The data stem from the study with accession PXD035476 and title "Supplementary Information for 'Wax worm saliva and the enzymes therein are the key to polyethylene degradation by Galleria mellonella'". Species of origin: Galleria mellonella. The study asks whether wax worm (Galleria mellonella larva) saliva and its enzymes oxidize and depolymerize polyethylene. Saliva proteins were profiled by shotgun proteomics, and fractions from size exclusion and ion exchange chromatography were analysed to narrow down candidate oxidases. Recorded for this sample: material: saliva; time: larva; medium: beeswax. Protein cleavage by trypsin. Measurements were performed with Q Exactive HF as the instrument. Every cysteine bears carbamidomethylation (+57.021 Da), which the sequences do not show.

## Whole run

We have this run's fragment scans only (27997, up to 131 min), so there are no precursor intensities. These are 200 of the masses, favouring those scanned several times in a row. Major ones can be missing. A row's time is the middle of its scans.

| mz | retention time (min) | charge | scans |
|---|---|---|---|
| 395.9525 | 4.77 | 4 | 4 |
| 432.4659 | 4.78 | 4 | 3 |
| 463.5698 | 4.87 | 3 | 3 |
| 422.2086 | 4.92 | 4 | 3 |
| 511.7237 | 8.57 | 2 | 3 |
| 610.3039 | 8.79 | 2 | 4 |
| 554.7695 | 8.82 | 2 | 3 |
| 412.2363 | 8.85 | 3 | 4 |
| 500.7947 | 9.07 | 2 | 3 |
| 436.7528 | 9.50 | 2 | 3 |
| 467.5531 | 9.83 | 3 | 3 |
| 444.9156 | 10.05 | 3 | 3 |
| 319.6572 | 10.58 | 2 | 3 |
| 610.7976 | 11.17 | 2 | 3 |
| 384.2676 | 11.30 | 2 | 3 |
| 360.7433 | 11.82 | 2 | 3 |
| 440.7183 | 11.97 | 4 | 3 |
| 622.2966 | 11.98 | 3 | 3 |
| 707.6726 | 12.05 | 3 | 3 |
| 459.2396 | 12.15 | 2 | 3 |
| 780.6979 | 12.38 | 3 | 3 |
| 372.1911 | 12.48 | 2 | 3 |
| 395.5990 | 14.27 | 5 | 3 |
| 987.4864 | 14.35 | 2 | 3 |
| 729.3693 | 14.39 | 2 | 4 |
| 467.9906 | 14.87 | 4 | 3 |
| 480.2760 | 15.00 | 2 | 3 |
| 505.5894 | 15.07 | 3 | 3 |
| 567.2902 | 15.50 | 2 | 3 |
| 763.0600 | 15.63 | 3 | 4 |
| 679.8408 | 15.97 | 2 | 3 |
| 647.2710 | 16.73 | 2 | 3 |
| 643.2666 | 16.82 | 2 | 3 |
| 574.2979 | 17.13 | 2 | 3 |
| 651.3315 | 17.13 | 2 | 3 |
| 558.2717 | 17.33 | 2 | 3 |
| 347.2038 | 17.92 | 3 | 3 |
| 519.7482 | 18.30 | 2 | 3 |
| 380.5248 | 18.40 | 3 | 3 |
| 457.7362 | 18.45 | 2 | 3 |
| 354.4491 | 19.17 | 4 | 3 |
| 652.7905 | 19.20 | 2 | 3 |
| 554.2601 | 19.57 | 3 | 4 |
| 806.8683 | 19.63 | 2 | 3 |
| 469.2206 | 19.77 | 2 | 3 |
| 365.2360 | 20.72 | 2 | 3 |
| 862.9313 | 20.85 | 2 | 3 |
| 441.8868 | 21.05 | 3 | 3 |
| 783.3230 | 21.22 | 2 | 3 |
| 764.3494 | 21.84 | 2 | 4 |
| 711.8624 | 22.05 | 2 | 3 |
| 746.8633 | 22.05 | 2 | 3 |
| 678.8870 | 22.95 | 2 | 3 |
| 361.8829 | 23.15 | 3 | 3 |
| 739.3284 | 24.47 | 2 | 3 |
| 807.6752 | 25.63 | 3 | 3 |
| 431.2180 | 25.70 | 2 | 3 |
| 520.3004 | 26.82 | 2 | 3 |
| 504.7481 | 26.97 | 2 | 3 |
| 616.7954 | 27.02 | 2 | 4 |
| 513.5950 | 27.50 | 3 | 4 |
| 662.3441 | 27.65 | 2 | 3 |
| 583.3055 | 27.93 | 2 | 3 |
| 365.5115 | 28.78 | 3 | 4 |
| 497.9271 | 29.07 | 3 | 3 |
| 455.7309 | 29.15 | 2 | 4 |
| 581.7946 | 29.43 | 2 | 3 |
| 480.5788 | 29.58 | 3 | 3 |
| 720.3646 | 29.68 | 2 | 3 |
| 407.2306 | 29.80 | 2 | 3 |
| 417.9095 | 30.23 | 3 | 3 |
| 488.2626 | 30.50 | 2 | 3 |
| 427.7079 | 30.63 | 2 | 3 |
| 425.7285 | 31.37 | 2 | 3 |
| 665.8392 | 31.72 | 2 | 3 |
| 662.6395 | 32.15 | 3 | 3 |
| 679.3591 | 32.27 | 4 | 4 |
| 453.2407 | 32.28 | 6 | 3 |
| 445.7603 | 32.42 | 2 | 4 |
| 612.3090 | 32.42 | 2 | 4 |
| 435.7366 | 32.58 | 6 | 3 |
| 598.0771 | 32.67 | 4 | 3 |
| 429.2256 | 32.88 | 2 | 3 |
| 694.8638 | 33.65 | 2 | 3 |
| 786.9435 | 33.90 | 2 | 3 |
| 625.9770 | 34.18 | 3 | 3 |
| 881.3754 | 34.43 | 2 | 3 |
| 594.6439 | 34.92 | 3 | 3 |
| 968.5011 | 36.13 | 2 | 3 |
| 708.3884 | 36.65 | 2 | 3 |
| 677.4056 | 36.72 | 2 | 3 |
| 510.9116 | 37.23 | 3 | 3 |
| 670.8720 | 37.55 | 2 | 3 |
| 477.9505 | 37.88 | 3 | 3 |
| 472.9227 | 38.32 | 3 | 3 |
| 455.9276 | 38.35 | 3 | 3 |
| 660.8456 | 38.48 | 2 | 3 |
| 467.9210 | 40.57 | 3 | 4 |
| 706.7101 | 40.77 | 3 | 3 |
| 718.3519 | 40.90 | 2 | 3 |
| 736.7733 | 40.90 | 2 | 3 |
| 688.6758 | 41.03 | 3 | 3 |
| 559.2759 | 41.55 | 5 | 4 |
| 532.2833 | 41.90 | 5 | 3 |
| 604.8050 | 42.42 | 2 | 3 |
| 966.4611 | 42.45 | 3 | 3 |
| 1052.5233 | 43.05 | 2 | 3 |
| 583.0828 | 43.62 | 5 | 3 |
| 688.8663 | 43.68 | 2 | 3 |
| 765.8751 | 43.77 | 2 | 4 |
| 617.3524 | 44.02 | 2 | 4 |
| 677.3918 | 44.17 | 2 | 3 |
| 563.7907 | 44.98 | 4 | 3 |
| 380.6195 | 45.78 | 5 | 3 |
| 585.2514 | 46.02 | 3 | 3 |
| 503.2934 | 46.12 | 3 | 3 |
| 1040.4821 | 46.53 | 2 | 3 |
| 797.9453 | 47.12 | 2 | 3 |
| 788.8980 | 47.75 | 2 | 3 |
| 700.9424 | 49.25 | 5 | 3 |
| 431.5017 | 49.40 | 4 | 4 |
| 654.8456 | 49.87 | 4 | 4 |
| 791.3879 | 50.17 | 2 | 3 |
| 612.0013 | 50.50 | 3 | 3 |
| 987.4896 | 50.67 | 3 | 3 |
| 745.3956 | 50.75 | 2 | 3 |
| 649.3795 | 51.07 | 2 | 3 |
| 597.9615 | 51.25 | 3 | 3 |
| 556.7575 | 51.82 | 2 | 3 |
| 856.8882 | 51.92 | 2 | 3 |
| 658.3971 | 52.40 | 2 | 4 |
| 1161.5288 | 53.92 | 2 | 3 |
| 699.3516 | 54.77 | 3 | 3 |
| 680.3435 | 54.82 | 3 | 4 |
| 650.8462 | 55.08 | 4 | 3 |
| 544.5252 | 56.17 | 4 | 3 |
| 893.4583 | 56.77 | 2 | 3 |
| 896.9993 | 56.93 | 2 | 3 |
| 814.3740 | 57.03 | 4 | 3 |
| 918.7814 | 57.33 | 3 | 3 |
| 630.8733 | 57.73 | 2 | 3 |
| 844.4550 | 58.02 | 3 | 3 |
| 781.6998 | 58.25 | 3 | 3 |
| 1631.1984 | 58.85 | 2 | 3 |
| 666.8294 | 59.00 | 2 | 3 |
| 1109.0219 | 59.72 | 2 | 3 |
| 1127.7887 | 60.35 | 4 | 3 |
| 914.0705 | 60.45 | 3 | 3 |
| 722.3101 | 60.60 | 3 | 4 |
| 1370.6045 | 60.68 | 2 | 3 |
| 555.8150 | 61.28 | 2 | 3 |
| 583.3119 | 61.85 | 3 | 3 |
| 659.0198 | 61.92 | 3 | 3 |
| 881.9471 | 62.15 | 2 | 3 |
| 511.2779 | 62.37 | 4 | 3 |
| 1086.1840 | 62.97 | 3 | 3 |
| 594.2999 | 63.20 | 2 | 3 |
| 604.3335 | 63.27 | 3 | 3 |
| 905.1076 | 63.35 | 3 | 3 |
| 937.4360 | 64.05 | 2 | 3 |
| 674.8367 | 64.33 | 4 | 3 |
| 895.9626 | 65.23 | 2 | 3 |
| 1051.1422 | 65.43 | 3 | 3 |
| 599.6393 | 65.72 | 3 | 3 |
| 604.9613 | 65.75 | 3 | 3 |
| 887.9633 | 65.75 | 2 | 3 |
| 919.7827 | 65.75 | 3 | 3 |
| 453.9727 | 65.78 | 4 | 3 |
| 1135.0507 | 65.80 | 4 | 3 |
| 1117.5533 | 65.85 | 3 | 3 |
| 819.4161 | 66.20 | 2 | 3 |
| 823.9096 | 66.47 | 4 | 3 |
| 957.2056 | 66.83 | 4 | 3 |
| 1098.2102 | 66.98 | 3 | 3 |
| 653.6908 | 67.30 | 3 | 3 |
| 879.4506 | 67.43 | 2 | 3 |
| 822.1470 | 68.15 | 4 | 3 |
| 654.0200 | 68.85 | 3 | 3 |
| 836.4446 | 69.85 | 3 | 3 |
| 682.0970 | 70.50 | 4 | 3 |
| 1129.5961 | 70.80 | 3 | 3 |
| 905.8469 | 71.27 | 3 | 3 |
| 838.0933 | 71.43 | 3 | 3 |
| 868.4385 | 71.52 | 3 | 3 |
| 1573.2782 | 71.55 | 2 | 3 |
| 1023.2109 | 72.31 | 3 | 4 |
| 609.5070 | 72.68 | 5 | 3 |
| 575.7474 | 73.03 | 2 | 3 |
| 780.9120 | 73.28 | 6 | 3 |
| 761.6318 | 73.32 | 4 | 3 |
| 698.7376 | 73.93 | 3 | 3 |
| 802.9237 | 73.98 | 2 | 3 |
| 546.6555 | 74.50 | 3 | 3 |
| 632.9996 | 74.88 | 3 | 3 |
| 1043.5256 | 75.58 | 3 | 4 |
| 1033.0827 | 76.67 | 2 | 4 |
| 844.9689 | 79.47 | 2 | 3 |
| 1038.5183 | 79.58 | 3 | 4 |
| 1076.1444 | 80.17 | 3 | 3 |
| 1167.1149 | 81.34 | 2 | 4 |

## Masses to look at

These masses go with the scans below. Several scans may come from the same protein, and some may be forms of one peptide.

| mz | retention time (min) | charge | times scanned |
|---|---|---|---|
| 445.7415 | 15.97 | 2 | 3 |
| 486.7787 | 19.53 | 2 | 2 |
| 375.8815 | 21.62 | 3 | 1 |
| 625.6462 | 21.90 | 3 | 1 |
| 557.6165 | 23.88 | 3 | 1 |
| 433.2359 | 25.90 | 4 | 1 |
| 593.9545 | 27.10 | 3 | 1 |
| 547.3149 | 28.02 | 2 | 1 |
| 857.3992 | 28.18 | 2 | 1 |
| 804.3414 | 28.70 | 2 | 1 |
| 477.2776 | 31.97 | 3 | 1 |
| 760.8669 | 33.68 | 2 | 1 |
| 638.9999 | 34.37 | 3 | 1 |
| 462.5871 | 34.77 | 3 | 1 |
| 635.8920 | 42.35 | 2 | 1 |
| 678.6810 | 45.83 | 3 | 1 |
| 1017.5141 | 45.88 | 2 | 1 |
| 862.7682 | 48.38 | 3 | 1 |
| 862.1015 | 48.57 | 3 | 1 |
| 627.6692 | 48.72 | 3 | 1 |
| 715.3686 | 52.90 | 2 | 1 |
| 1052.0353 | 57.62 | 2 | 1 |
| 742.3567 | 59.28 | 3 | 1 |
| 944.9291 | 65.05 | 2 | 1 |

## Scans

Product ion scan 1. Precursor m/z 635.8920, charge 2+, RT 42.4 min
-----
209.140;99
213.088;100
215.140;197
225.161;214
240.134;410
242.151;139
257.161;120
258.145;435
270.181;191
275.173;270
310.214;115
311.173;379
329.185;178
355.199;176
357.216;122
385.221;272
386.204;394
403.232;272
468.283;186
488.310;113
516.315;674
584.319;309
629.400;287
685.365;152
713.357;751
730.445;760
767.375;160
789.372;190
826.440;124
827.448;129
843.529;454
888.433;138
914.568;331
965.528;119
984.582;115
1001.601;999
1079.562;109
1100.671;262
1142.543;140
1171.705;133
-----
Best candidate: VAVSALTILQQK (confidence 99%)
Source protein: Carbonyl reductase [NADPH] 1-like (LOC113514500, A0A6J1WQM7)
Peak identities: 215.140 [int(LT)]; 242.151 [int(LQ)]; 257.161 [y2-H2O]; 258.145 [y2-NH3]; 270.181 [b3]; 275.173 [y2]; 329.185 [int(AVSA)]; 357.216 [b4]; 385.221 [y3-H2O]; 386.204 [y3-NH3]; 403.232 [y3]; 516.315 [y4]; 629.400 [y5]; 730.445 [y6]; 843.529 [y7]; 914.568 [y8]; 984.582 [y9-NH3]; 1001.601 [y9]; 1100.671 [y10]; 1171.705 [y11]

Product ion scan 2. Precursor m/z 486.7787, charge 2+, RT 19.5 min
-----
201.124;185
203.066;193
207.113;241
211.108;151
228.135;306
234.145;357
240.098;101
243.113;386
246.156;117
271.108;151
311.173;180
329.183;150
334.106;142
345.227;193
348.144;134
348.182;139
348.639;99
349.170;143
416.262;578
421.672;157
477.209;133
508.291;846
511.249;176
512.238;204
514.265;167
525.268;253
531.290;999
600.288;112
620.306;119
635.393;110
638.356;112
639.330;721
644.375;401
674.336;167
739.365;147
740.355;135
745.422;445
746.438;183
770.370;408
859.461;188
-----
Best candidate: LNTLN(deam)GALR (confidence 98%)
Source protein: Carboxypeptidase N subunit 2 (LOC113517648, A0A6J1WYQ5)
Peak identities: 211.108 [b2-NH3]; 228.135 [b2]; 311.173 [b3-H2O]; 329.183 [b3]; 416.262 [y4]; 514.265 [y5-NH3]; 531.290 [y5]; 644.375 [y6]; 745.422 [y7]; 859.461 [y8]

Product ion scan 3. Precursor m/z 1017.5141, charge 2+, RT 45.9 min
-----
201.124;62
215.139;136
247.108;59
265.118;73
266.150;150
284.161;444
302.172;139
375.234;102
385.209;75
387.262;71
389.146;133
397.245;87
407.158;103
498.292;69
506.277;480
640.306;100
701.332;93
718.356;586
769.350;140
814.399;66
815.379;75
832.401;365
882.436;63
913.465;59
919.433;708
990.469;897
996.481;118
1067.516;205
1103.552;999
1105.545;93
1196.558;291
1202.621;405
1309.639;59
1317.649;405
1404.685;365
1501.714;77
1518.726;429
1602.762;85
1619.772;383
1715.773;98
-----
Best candidate: LTSLTNSDVLASNPDMSIR (confidence 99%)
Source protein: Heat shock protein 83 (LOC113513388, A0ABM3MGJ1)
Peak identities: 201.124 [int(SL)]; 215.139 [b2]; 284.161 [b3-H2O]; 302.172 [b3]; 375.234 [y3]; 397.245 [b4-H2O]; 498.292 [b5-H2O]; 506.277 [y4]; 701.332 [y6-NH3]; 718.356 [y6]; 814.399 [b8-H2O]; 815.379 [b8-NH3]; 832.401 [b8]; 913.465 [b9-H2O]; 919.433 [y8]; 990.469 [y9]; 1103.552 [y10]; 1202.621 [b12]; 1317.649 [y12]; 1404.685 [y13]; 1518.726 [y14]; 1619.772 [y15]

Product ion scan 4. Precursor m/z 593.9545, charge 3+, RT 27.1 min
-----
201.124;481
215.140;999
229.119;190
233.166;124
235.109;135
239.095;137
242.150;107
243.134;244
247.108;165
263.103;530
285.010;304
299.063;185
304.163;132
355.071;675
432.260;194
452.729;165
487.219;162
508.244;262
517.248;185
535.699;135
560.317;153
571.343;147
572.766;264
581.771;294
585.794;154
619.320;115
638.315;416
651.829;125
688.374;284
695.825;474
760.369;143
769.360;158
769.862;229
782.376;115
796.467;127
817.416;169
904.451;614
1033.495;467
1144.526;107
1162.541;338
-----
Best candidate: EIFDLEESEQQKER (confidence 99%)
Source protein: Heat shock protein 83 (LOC113513388, A0ABM3MGJ1)
Peak identities: 201.124 [int(DL-CO)]; 215.140 [a2]; 229.119 [int(DL)]; 235.109 [int(FD-CO)]; 243.134 [b2]; 263.103 [int(FD)]; 304.163 [y2]; 432.260 [y3]; 452.729 [y7^2]; 487.219 [b4-H2O]; 508.244 [y8-H2O^2]; 517.248 [y8^2]; 560.317 [y4]; 572.766 [y9-H2O^2]; 581.771 [y9^2]; 638.315 [y10^2]; 688.374 [y5]; 695.825 [y11^2]; 769.360 [y12^2]; 769.862 [y12^2 iso1]; 817.416 [y6]; 904.451 [y7]; 1033.495 [y8]; 1144.526 [y9-H2O]; 1162.541 [y9]

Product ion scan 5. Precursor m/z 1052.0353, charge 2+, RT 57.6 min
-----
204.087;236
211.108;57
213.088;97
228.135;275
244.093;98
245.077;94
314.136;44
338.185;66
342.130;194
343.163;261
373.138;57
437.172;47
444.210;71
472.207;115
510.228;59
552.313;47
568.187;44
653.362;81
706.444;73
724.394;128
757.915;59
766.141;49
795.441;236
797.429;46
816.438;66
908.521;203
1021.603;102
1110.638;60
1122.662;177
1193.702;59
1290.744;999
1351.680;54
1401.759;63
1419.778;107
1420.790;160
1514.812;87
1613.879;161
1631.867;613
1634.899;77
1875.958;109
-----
Best candidate: VQDEPDEPATLLAATTLYR (confidence 99%)
Source protein: Heat shock protein 83 (LOC113513388, A0ABM3MGJ1)
Peak identities: 211.108 [b2-NH3]; 213.088 [int(PD)]; 228.135 [b2]; 244.093 [int(QD)]; 245.077 [int(DE)]; 338.185 [y2]; 342.130 [int(DEP)]; 343.163 [b3]; 373.138 [int(QDE)]; 444.210 [a4]; 472.207 [b4]; 552.313 [y4]; 653.362 [y5]; 724.394 [y6]; 795.441 [y7]; 816.438 [y15^2]; 908.521 [y8]; 1021.603 [y9]; 1122.662 [y10]; 1193.702 [y11]; 1290.744 [y12]; 1401.759 [y13-H2O]; 1419.778 [y13]; 1420.790 [y13 iso1]; 1613.879 [y15-H2O]; 1631.867 [y15]; 1875.958 [y17]

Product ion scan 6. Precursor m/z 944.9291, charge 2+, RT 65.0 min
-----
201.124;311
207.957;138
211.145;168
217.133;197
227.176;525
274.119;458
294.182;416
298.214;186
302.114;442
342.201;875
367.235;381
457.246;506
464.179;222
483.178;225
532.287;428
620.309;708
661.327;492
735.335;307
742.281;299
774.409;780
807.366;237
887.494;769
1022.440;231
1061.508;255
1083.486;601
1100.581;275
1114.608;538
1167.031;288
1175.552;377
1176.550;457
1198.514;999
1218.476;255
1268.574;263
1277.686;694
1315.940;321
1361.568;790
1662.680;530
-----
Best candidate: ILDWYDYNADYYFK (confidence 99%)
Source protein: Carbonyl reductase [NADPH] 1-like (LOC113514500, A0A6J1WQM7)
Peak identities: 227.176 [b2]; 294.182 [y2]; 342.201 [b3]; 457.246 [y3]; 464.179 [int(DYNA)]; 620.309 [y4]; 735.335 [y5]; 1083.486 [b8]; 1198.514 [y9]; 1361.568 [y10]; 1662.680 [y12]

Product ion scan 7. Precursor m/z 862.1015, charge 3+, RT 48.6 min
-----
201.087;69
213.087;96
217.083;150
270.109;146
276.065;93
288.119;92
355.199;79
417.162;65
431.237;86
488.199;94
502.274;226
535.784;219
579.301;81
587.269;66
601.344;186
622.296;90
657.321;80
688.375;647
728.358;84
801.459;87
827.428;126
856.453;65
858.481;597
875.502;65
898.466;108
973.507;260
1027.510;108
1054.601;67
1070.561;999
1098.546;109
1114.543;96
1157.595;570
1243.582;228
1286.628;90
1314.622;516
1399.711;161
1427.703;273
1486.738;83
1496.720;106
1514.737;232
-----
Best candidate: TDAEAVLREEEAISPDGLSVAQQR (confidence 99%)
Source protein: Heat shock protein 83 (LOC113513388, A0ABM3MGJ1)
Peak identities: 201.087 [int(AE)]; 213.087 [int(PD)]; 217.083 [b2]; 270.109 [b3-H2O]; 288.119 [b3]; 417.162 [b4]; 431.237 [y3]; 488.199 [b5]; 502.274 [y4]; 535.784 [y10^2]; 579.301 [y11^2]; 587.269 [b6]; 601.344 [y5]; 622.296 [b11^2]; 688.375 [y6]; 801.459 [y7]; 856.453 [b8]; 858.481 [y8]; 973.507 [y9]; 1070.561 [y10]; 1114.543 [b10]; 1157.595 [y11]; 1243.582 [b11]; 1286.628 [a12]; 1314.622 [b12]; 1399.711 [a13]; 1427.703 [b13]; 1486.738 [a14]; 1496.720 [b14-H2O]; 1514.737 [b14]

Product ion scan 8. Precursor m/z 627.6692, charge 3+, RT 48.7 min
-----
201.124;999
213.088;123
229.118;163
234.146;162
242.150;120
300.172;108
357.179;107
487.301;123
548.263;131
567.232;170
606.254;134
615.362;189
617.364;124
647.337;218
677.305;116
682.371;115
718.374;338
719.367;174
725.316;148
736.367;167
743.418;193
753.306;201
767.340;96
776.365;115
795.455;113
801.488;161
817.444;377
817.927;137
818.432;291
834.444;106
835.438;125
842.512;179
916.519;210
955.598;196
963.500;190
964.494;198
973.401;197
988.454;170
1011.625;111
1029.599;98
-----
Best candidate: DIQEVEHLVVAGNEISK via the M+1 peak (confidence 99%)
Source protein: Carboxypeptidase N subunit 2 (LOC113517648, A0A6J1WYQ5)
Peak identities: 201.124 [a2]; 229.118 [b2]; 234.146 [y2]; 357.179 [b3]; 647.337 [y6]; 718.374 [y7]; 817.444 [y8]; 817.927 [y15-NH3^2]; 818.432 [y15-NH3^2 iso1]; 916.519 [y9]; 1029.599 [y10]

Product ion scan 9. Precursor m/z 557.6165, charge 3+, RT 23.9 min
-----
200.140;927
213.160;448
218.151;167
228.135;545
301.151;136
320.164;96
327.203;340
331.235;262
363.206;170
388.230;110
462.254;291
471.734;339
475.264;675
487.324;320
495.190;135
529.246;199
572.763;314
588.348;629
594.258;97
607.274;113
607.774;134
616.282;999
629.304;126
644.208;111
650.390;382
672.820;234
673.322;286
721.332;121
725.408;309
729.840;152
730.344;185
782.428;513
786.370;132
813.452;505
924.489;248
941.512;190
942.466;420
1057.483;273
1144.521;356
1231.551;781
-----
Best candidate: VLNISSDCGHLSNVR (confidence 99%)
Source protein: Carbonyl reductase [NADPH] 1-like (LOC113514500, A0A6J1WQM7)
Peak identities: 200.140 [int(LN-CO)]; 213.160 [b2]; 228.135 [int(LN)]; 301.151 [int(SNV)]; 327.203 [b3]; 363.206 [y6^2]; 388.230 [y3]; 471.734 [y8^2]; 475.264 [y4]; 529.246 [y9^2]; 572.763 [y10^2]; 588.348 [y5]; 607.274 [y11-H2O^2]; 607.774 [y11-H2O^2 iso1]; 616.282 [y11^2]; 672.820 [y12^2]; 673.322 [y12^2 iso1]; 721.332 [y13-NH3^2]; 725.408 [y6]; 729.840 [y13^2]; 730.344 [y13^2 iso1]; 782.428 [y7]; 942.466 [y8]; 1057.483 [y9]; 1144.521 [y10]; 1231.551 [y11]

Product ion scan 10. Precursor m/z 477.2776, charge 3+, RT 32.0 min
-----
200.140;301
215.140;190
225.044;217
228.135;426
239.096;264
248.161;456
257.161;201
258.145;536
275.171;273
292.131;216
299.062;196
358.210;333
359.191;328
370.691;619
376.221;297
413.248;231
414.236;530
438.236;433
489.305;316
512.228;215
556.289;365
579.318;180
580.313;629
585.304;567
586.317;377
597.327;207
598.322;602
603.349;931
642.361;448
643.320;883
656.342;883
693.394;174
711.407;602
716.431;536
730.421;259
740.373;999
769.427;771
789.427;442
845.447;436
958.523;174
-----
Best candidate: TISGLLDAQDLRK (confidence 75%)
Source protein: Papilin isoform X1 (LOC113519878, A0ABM3MYD3), if the peptide is right
Peak identities: 200.140 [y3-NH3^2]; 215.140 [b2]; 257.161 [y4-H2O^2]; 359.191 [b4]; 642.361 [b12^2]; 730.421 [y6]; 845.447 [y7]; 958.523 [y8]

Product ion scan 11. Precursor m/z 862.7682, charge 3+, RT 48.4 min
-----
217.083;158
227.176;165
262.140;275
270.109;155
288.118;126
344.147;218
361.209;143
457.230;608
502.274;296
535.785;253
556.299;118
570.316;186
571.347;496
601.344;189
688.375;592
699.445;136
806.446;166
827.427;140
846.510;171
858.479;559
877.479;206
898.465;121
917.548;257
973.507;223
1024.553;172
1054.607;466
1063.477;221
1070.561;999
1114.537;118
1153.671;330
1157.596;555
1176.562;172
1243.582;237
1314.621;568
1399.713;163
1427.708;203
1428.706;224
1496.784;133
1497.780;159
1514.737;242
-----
Best candidate: TDAEAVLREEEAISPDGLSVAQQR via the M+2 peak (confidence 99%)
Source protein: Heat shock protein 83 (LOC113513388, A0ABM3MGJ1)
Peak identities: 217.083 [b2]; 270.109 [b3-H2O]; 288.118 [b3]; 502.274 [y4]; 535.785 [y10^2]; 601.344 [y5]; 688.375 [y6]; 858.479 [y8]; 973.507 [y9]; 1070.561 [y10]; 1114.537 [b10]; 1157.596 [y11]; 1243.582 [b11]; 1314.621 [b12]; 1399.713 [a13]; 1427.708 [b13]; 1428.706 [b13 iso1]; 1514.737 [b14]

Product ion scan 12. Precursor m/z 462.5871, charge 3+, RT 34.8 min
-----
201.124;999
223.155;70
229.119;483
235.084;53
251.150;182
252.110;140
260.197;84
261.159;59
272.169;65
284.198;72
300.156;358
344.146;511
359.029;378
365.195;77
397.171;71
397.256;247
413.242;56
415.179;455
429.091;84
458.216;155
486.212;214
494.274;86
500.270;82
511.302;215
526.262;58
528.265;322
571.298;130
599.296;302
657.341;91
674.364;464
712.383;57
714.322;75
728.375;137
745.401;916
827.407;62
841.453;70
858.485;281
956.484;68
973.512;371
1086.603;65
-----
Best candidate: LADLDIAYNHLK (confidence 98%)
Source protein: Carboxypeptidase N subunit 2 (LOC113517648, A0A6J1WYQ5)
Peak identities: 201.124 [int(DL-CO)]; 223.155 [int(HL-CO)]; 229.119 [int(DL)]; 251.150 [int(HL)]; 252.110 [int(NH)]; 260.197 [y2]; 300.156 [b3]; 344.146 [int(DLD)]; 365.195 [int(NHL)]; 397.256 [y3]; 413.242 [b4]; 486.212 [int(AYNH)]; 494.274 [y4-NH3]; 500.270 [a5]; 511.302 [y4]; 528.265 [b5]; 657.341 [y5-NH3]; 674.364 [y5]; 712.383 [b7]; 728.375 [y6-NH3]; 745.401 [y6]; 841.453 [y7-NH3]; 858.485 [y7]; 956.484 [y8-NH3]; 973.512 [y8]; 1086.603 [y9]

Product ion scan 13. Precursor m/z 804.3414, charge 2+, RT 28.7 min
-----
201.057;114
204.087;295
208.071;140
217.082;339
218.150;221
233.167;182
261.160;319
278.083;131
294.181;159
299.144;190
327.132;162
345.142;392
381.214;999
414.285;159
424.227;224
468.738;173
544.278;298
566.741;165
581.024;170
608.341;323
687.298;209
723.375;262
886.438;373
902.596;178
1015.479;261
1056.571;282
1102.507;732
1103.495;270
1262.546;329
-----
Best candidate: SEQCSEYDNISFK via the M+1 peak (confidence 99%)
Source protein: Papilin isoform X1 (LOC113519878, A0ABM3MYD3)
Peak identities: 217.082 [b2]; 294.181 [y2]; 327.132 [b3-H2O]; 345.142 [b3]; 381.214 [y3]; 608.341 [y5]; 687.298 [y11-NH3^2]; 723.375 [y6]; 886.438 [y7]; 1015.479 [y8]; 1102.507 [y9]; 1262.546 [y10]

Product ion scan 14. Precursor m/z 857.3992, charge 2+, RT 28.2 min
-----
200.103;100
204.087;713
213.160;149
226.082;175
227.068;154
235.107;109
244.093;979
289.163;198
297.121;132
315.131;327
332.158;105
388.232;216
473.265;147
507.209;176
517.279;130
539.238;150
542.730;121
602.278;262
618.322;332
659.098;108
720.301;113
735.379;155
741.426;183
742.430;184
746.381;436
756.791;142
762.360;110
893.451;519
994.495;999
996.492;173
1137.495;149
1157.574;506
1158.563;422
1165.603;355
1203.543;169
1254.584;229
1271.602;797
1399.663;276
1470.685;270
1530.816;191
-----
Best candidate: DQAQNYTFQTEVNR (confidence 99%)
Source protein: Heat shock protein 83 (LOC113513388, A0ABM3MGJ1)
Peak identities: 200.103 [int(QA)]; 226.082 [b2-H2O]; 227.068 [b2-NH3]; 244.093 [b2]; 289.163 [y2]; 297.121 [b3-H2O]; 315.131 [b3]; 388.232 [y3]; 517.279 [y4]; 618.322 [y5]; 720.301 [b6]; 746.381 [y6]; 893.451 [y7]; 994.495 [y8]; 1254.584 [y10-NH3]; 1271.602 [y10]; 1399.663 [y11]

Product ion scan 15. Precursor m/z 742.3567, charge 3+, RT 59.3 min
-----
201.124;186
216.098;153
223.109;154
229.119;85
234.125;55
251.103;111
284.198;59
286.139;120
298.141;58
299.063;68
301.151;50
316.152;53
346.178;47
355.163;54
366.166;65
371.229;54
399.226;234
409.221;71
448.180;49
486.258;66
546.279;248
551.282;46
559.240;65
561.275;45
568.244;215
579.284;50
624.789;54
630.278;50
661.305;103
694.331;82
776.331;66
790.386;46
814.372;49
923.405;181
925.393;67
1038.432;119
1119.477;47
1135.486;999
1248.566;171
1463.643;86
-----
Best candidate: IGLDISYSQLPDFDDHSFR (confidence 99%)
Source protein: Carboxypeptidase N subunit 2 (LOC113517648, A0A6J1WYQ5)
Peak identities: 201.124 [int(IS)]; 216.098 [int(SQ)]; 223.109 [int(SY-CO)]; 229.119 [int(LD)]; 251.103 [int(SY)]; 284.198 [b3]; 286.139 [int(GLD)]; 298.141 [int(DIS-H2O)]; 316.152 [int(DIS)]; 371.229 [a4]; 399.226 [b4]; 409.221 [y3]; 546.279 [y4]; 559.240 [y9-H2O^2]; 568.244 [y9^2]; 624.789 [y10^2]; 661.305 [y5]; 776.331 [y6]; 923.405 [y7]; 1038.432 [y8]; 1135.486 [y9]; 1248.566 [y10]

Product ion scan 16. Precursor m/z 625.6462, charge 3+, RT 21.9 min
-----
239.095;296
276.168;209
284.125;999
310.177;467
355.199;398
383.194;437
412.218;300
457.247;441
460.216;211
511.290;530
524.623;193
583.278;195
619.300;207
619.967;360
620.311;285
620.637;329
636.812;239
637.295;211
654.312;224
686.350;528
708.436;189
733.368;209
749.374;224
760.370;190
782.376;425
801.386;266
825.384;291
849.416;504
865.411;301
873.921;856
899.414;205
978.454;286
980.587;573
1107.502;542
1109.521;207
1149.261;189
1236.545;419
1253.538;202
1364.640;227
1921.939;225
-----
Best candidate: KPADVKEEEYTQFYK (confidence 99%)
Source protein: Heat shock protein 83 (LOC113513388, A0ABM3MGJ1)
Peak identities: 284.125 [int(PAD)]; 310.177 [y2]; 383.194 [int(PADV)]; 412.218 [b4]; 457.247 [y3]; 511.290 [b5]; 619.967 [prec-NH3^3]; 636.812 [b11-H2O^2]; 637.295 [b11-NH3^2]; 686.350 [y5]; 825.384 [y13^2]; 849.416 [y6]; 865.411 [y14-NH3^2]; 873.921 [y14^2]; 978.454 [y7]; 1107.502 [y8]; 1236.545 [y9]; 1364.640 [y10]

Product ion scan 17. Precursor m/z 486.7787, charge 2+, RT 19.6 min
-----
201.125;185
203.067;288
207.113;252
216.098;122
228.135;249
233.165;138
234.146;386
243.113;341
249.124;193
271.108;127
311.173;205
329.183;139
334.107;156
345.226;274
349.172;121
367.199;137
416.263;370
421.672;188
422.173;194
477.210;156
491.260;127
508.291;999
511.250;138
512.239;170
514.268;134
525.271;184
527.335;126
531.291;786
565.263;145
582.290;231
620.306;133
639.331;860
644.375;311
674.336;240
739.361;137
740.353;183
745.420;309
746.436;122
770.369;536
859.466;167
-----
Same precursor as scan 2 and at about the same time. The peaks in common include scan 2's b2, b3, y4, y5, y6, y7 and y8.
Best candidate: LNTLN(deam)GALR (confidence 99%)
Source protein: Carboxypeptidase N subunit 2 (LOC113517648, A0A6J1WYQ5)
Peak identities: 228.135 [b2]; 311.173 [b3-H2O]; 329.183 [b3]; 416.263 [y4]; 514.268 [y5-NH3]; 531.291 [y5]; 644.375 [y6]; 745.420 [y7]; 859.466 [y8]

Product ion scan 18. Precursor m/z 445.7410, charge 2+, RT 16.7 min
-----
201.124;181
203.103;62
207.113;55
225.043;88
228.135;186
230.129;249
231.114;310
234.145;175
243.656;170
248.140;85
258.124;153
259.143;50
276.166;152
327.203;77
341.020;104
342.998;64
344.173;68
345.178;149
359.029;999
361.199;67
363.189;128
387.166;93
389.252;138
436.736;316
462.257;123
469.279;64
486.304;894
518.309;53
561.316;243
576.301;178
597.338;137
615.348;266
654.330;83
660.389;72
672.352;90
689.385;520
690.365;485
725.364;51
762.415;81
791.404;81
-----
Best candidate: QFEPLTR (confidence 95%)
Source protein: Heat shock protein 83 (LOC113513388, A0ABM3MGJ1)
Peak identities: 243.656 [y4^2]; 248.140 [a2]; 258.124 [b2-H2O]; 259.143 [y2-NH3]; 276.166 [y2]; 387.166 [b3-H2O]; 389.252 [y3]; 436.736 [prec-H2O^2]; 469.279 [y4-NH3]; 486.304 [y4]; 597.338 [y5-H2O]; 615.348 [y5]; 762.415 [y6]
Probable second peptide in the scan: SILNVESK, 2+, precursor 445.25. Ions: 201.124 [b2]; 234.145 [y2]; 363.189 [y3]; 462.257 [y4]; 576.301 [y5]; 689.385 [y6]

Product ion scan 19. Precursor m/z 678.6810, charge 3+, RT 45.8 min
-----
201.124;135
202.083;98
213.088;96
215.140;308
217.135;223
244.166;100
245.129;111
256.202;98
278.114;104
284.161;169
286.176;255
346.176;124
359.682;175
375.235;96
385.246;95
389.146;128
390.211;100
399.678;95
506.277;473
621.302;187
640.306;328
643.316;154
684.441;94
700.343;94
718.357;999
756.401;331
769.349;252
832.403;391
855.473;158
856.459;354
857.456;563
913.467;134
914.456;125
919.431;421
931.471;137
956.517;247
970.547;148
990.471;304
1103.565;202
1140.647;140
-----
Same neutral mass as scan 3, at another charge and at about the same time. Shared peaks include scan 3's b2, b8, y3, y4, y6, y8, y9 and y10.
Best candidate: LTSLTNSDVLASNPDMSIR (confidence 99%)
Source protein: Heat shock protein 83 (LOC113513388, A0ABM3MGJ1)
Peak identities: 201.124 [int(SL)]; 202.083 [int(NS)]; 213.088 [int(PD)]; 215.140 [b2]; 245.129 [y4-NH3^2]; 284.161 [b3-H2O]; 359.682 [y6^2]; 375.235 [y3]; 506.277 [y4]; 621.302 [y5]; 700.343 [b7-NH3]; 718.357 [y6]; 832.403 [b8]; 913.467 [b9-H2O]; 914.456 [b9-NH3]; 919.431 [y8]; 931.471 [b9]; 990.471 [y9]; 1103.565 [y10]

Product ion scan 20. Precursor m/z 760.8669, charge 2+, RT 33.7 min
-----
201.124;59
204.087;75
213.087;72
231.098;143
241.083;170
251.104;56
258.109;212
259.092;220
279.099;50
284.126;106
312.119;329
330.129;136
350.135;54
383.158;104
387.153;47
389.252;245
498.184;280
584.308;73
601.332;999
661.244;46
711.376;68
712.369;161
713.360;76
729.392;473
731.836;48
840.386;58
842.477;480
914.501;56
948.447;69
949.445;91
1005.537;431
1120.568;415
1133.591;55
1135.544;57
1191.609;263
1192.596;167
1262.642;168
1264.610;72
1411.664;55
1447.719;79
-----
Best candidate: EEAADYLQPDTIR (confidence 99%)
Source protein: Heat shock protein 83 (LOC113513388, A0ABM3MGJ1)
Peak identities: 213.087 [int(PD)]; 231.098 [a2]; 241.083 [b2-H2O]; 251.104 [int(DY-CO)]; 258.109 [int(AAD)]; 259.092 [b2]; 279.099 [int(DY)]; 312.119 [b3-H2O]; 330.129 [b3]; 350.135 [int(ADY)]; 383.158 [b4-H2O]; 387.153 [int(EAAD)]; 389.252 [y3]; 498.184 [b5-H2O]; 584.308 [y5-NH3]; 601.332 [y5]; 661.244 [b6-H2O]; 711.376 [y6-H2O]; 712.369 [y6-NH3]; 729.392 [y6]; 842.477 [y7]; 1005.537 [y8]; 1120.568 [y9]; 1191.609 [y10]; 1262.642 [y11]

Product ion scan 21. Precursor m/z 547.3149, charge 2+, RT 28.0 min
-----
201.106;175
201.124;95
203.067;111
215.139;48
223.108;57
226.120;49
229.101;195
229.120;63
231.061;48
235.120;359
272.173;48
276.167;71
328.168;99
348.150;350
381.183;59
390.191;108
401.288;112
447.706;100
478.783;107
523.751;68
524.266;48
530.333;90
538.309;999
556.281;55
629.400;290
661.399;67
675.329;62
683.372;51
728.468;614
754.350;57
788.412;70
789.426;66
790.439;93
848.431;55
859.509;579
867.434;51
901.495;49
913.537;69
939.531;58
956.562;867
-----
Best candidate: HPMVVELLR (confidence 99%)
Source protein: Heat shock protein 83 (LOC113513388, A0ABM3MGJ1)
Peak identities: 201.106 [int(PM-CO)]; 201.124 [int(VE-CO)]; 229.101 [int(PM)]; 229.120 [int(VE)]; 235.120 [b2]; 328.168 [int(PMV)]; 348.150 [b3-H2O]; 401.288 [y3]; 478.783 [y8^2]; 530.333 [y4]; 538.309 [prec-H2O^2]; 556.281 [int(PMVVE)]; 629.400 [y5]; 675.329 [b6-H2O]; 728.468 [y6]; 788.412 [b7-H2O]; 859.509 [y7]; 901.495 [b8-H2O]; 939.531 [y8-NH3]; 956.562 [y8]

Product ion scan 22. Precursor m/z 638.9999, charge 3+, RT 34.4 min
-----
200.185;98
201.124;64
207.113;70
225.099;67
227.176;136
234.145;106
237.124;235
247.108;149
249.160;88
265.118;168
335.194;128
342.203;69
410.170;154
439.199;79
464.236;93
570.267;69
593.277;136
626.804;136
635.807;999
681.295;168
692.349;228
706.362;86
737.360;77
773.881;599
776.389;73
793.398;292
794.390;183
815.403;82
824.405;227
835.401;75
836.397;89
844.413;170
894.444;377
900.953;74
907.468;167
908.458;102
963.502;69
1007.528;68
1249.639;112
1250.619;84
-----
Best candidate: LLDVSHNQITSLEETSK via the M+1 peak (confidence 99%)
Source protein: Carboxypeptidase N subunit 2 (LOC113517648, A0A6J1WYQ5)
Peak identities: 227.176 [b2]; 234.145 [y2]; 335.194 [y3]; 342.203 [b3]; 464.236 [y4]; 593.277 [y5]; 706.362 [y6]; 737.360 [y13^2]; 793.398 [y7]; 835.401 [y15-H2O^2]; 844.413 [y15^2]; 894.444 [y8]; 900.953 [y16^2]; 907.468 [b8]; 1007.528 [y9]; 1249.639 [y11]

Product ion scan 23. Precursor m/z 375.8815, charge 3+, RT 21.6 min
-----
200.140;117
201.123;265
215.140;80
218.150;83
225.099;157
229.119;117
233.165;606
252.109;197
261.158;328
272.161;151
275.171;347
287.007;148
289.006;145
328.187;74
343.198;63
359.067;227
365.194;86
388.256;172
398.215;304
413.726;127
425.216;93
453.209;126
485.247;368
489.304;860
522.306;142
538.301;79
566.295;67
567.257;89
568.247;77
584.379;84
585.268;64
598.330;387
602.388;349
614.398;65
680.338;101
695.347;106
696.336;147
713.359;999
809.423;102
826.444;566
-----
Best candidate: LSVIDLSHNK (confidence 99%)
Source protein: Carboxypeptidase N subunit 2 (LOC113517648, A0A6J1WYQ5)
Peak identities: 201.123 [b2]; 225.099 [int(SH)]; 229.119 [int(ID)]; 252.109 [int(HN)]; 261.158 [y2]; 328.187 [int(VID)]; 398.215 [y3]; 413.726 [y7^2]; 453.209 [int(DLSH)]; 485.247 [y4]; 598.330 [y5]; 695.347 [y6-H2O]; 696.336 [y6-NH3]; 713.359 [y6]; 809.423 [y7-NH3]; 826.444 [y7]

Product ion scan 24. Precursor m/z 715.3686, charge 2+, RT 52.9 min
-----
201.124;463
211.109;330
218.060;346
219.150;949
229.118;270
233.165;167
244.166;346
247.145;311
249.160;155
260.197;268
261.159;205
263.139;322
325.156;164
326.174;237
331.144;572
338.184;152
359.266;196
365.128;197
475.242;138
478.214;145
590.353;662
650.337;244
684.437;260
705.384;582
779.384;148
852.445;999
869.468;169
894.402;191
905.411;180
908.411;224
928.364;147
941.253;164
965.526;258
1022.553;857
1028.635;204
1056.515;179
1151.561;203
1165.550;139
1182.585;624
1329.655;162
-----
Best candidate: VFCGLFDGSSVLK via the M+1 peak (confidence 99%)
Source protein: Papilin isoform X1 (LOC113519878, A0ABM3MYD3)
Peak identities: 218.060 [int(CG)]; 219.150 [a2]; 233.165 [int(LF-CO)]; 247.145 [b2]; 260.197 [y2]; 261.159 [int(LF)]; 331.144 [int(CGL)]; 359.266 [y3]; 365.128 [int(FCG)]; 478.214 [int(FCGL)]; 590.353 [y6]; 705.384 [y7]; 852.445 [y8]; 965.526 [y9]; 1022.553 [y10]; 1165.550 [y11-NH3]; 1182.585 [y11]; 1329.655 [y12]

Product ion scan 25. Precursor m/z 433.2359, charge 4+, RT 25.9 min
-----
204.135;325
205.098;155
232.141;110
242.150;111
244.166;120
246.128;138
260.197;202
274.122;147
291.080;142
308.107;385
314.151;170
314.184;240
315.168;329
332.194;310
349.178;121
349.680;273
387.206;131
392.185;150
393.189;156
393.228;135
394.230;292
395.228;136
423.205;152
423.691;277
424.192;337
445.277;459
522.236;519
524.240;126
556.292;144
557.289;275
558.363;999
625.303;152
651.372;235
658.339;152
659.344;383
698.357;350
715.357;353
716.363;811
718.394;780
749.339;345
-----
Best candidate: no confident match

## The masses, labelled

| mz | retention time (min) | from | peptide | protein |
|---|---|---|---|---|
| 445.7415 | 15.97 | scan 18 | QFEPLTR | Heat shock protein 83 (A0ABM3MGJ1) |
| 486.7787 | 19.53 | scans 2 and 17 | LNTLN(deam)GALR | Carboxypeptidase N subunit 2 (A0A6J1WYQ5) |
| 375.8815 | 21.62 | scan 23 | LSVIDLSHNK | Carboxypeptidase N subunit 2 (A0A6J1WYQ5) |
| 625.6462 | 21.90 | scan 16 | KPADVKEEEYTQFYK | Heat shock protein 83 (A0ABM3MGJ1) |
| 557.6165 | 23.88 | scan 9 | VLNISSDCGHLSNVR | Carbonyl reductase [NADPH] 1-like (A0A6J1WQM7) |
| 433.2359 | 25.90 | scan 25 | unassigned | - |
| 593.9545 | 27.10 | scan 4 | EIFDLEESEQQKER | Heat shock protein 83 (A0ABM3MGJ1) |
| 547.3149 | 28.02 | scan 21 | HPMVVELLR | Heat shock protein 83 (A0ABM3MGJ1) |
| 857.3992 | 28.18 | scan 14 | DQAQNYTFQTEVNR | Heat shock protein 83 (A0ABM3MGJ1) |
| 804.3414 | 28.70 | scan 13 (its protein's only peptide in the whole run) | SEQCSEYDNISFK via the M+1 peak | Papilin isoform X1 (A0ABM3MYD3) (rests on one peptide) |
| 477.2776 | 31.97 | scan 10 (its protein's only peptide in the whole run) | TISGLLDAQDLRK (uncertain) | Papilin isoform X1 (A0ABM3MYD3), if the peptide is right (rests on one peptide) |
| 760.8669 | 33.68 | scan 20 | EEAADYLQPDTIR | Heat shock protein 83 (A0ABM3MGJ1) |
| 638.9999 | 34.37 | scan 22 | LLDVSHNQITSLEETSK via the M+1 peak | Carboxypeptidase N subunit 2 (A0A6J1WYQ5) |
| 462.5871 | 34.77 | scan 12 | LADLDIAYNHLK | Carboxypeptidase N subunit 2 (A0A6J1WYQ5) |
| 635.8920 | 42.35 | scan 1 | VAVSALTILQQK | Carbonyl reductase [NADPH] 1-like (A0A6J1WQM7) |
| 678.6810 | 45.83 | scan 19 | LTSLTNSDVLASNPDMSIR | Heat shock protein 83 (A0ABM3MGJ1) |
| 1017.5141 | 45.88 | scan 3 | LTSLTNSDVLASNPDMSIR | Heat shock protein 83 (A0ABM3MGJ1) |
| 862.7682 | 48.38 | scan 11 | TDAEAVLREEEAISPDGLSVAQQR via the M+2 peak | Heat shock protein 83 (A0ABM3MGJ1) |
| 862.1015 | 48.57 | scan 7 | TDAEAVLREEEAISPDGLSVAQQR | Heat shock protein 83 (A0ABM3MGJ1) |
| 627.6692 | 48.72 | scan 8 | DIQEVEHLVVAGNEISK via the M+1 peak | Carboxypeptidase N subunit 2 (A0A6J1WYQ5) |
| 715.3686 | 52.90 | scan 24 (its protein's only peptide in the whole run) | VFCGLFDGSSVLK via the M+1 peak | Papilin isoform X1 (A0ABM3MYD3) (rests on one peptide) |
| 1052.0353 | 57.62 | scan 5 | VQDEPDEPATLLAATTLYR | Heat shock protein 83 (A0ABM3MGJ1) |
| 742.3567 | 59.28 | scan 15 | IGLDISYSQLPDFDDHSFR | Carboxypeptidase N subunit 2 (A0A6J1WYQ5) |
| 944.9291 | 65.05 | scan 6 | ILDWYDYNADYYFK | Carbonyl reductase [NADPH] 1-like (A0A6J1WQM7) |

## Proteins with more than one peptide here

- Scans 1, 6 and 9: 3 peptides of Carbonyl reductase [NADPH] 1-like (LOC113514500, A0A6J1WQM7). These scans cover residues 132-146, 199-210 and 269-282 of its 290 residues.
- Scans 2, 8, 12, 15, 17, 22 and 23: 6 peptides of Carboxypeptidase N subunit 2 (LOC113517648, A0A6J1WYQ5). These scans cover residues 76-94, 168-184, 204-212, 311-322, 358-367 and 434-450 of its 671 residues.
- Scans 3, 4, 5, 7, 11, 14, 16, 18, 19, 20 and 21: 9 peptides of Heat shock protein 83 (LOC113513388, A0ABM3MGJ1). These scans cover residues 48-71, 75-88, 121-139, 258-270, 347-361, 592-605, 612-618, 688-696 and 698-716 of its 780 residues.
- Scans 13 and 24: 2 peptides of Papilin isoform X1 (LOC113519878, A0ABM3MYD3). These scans cover residues 123-135 and 613-625 of its 2874 residues. Scan 10 may belong here too.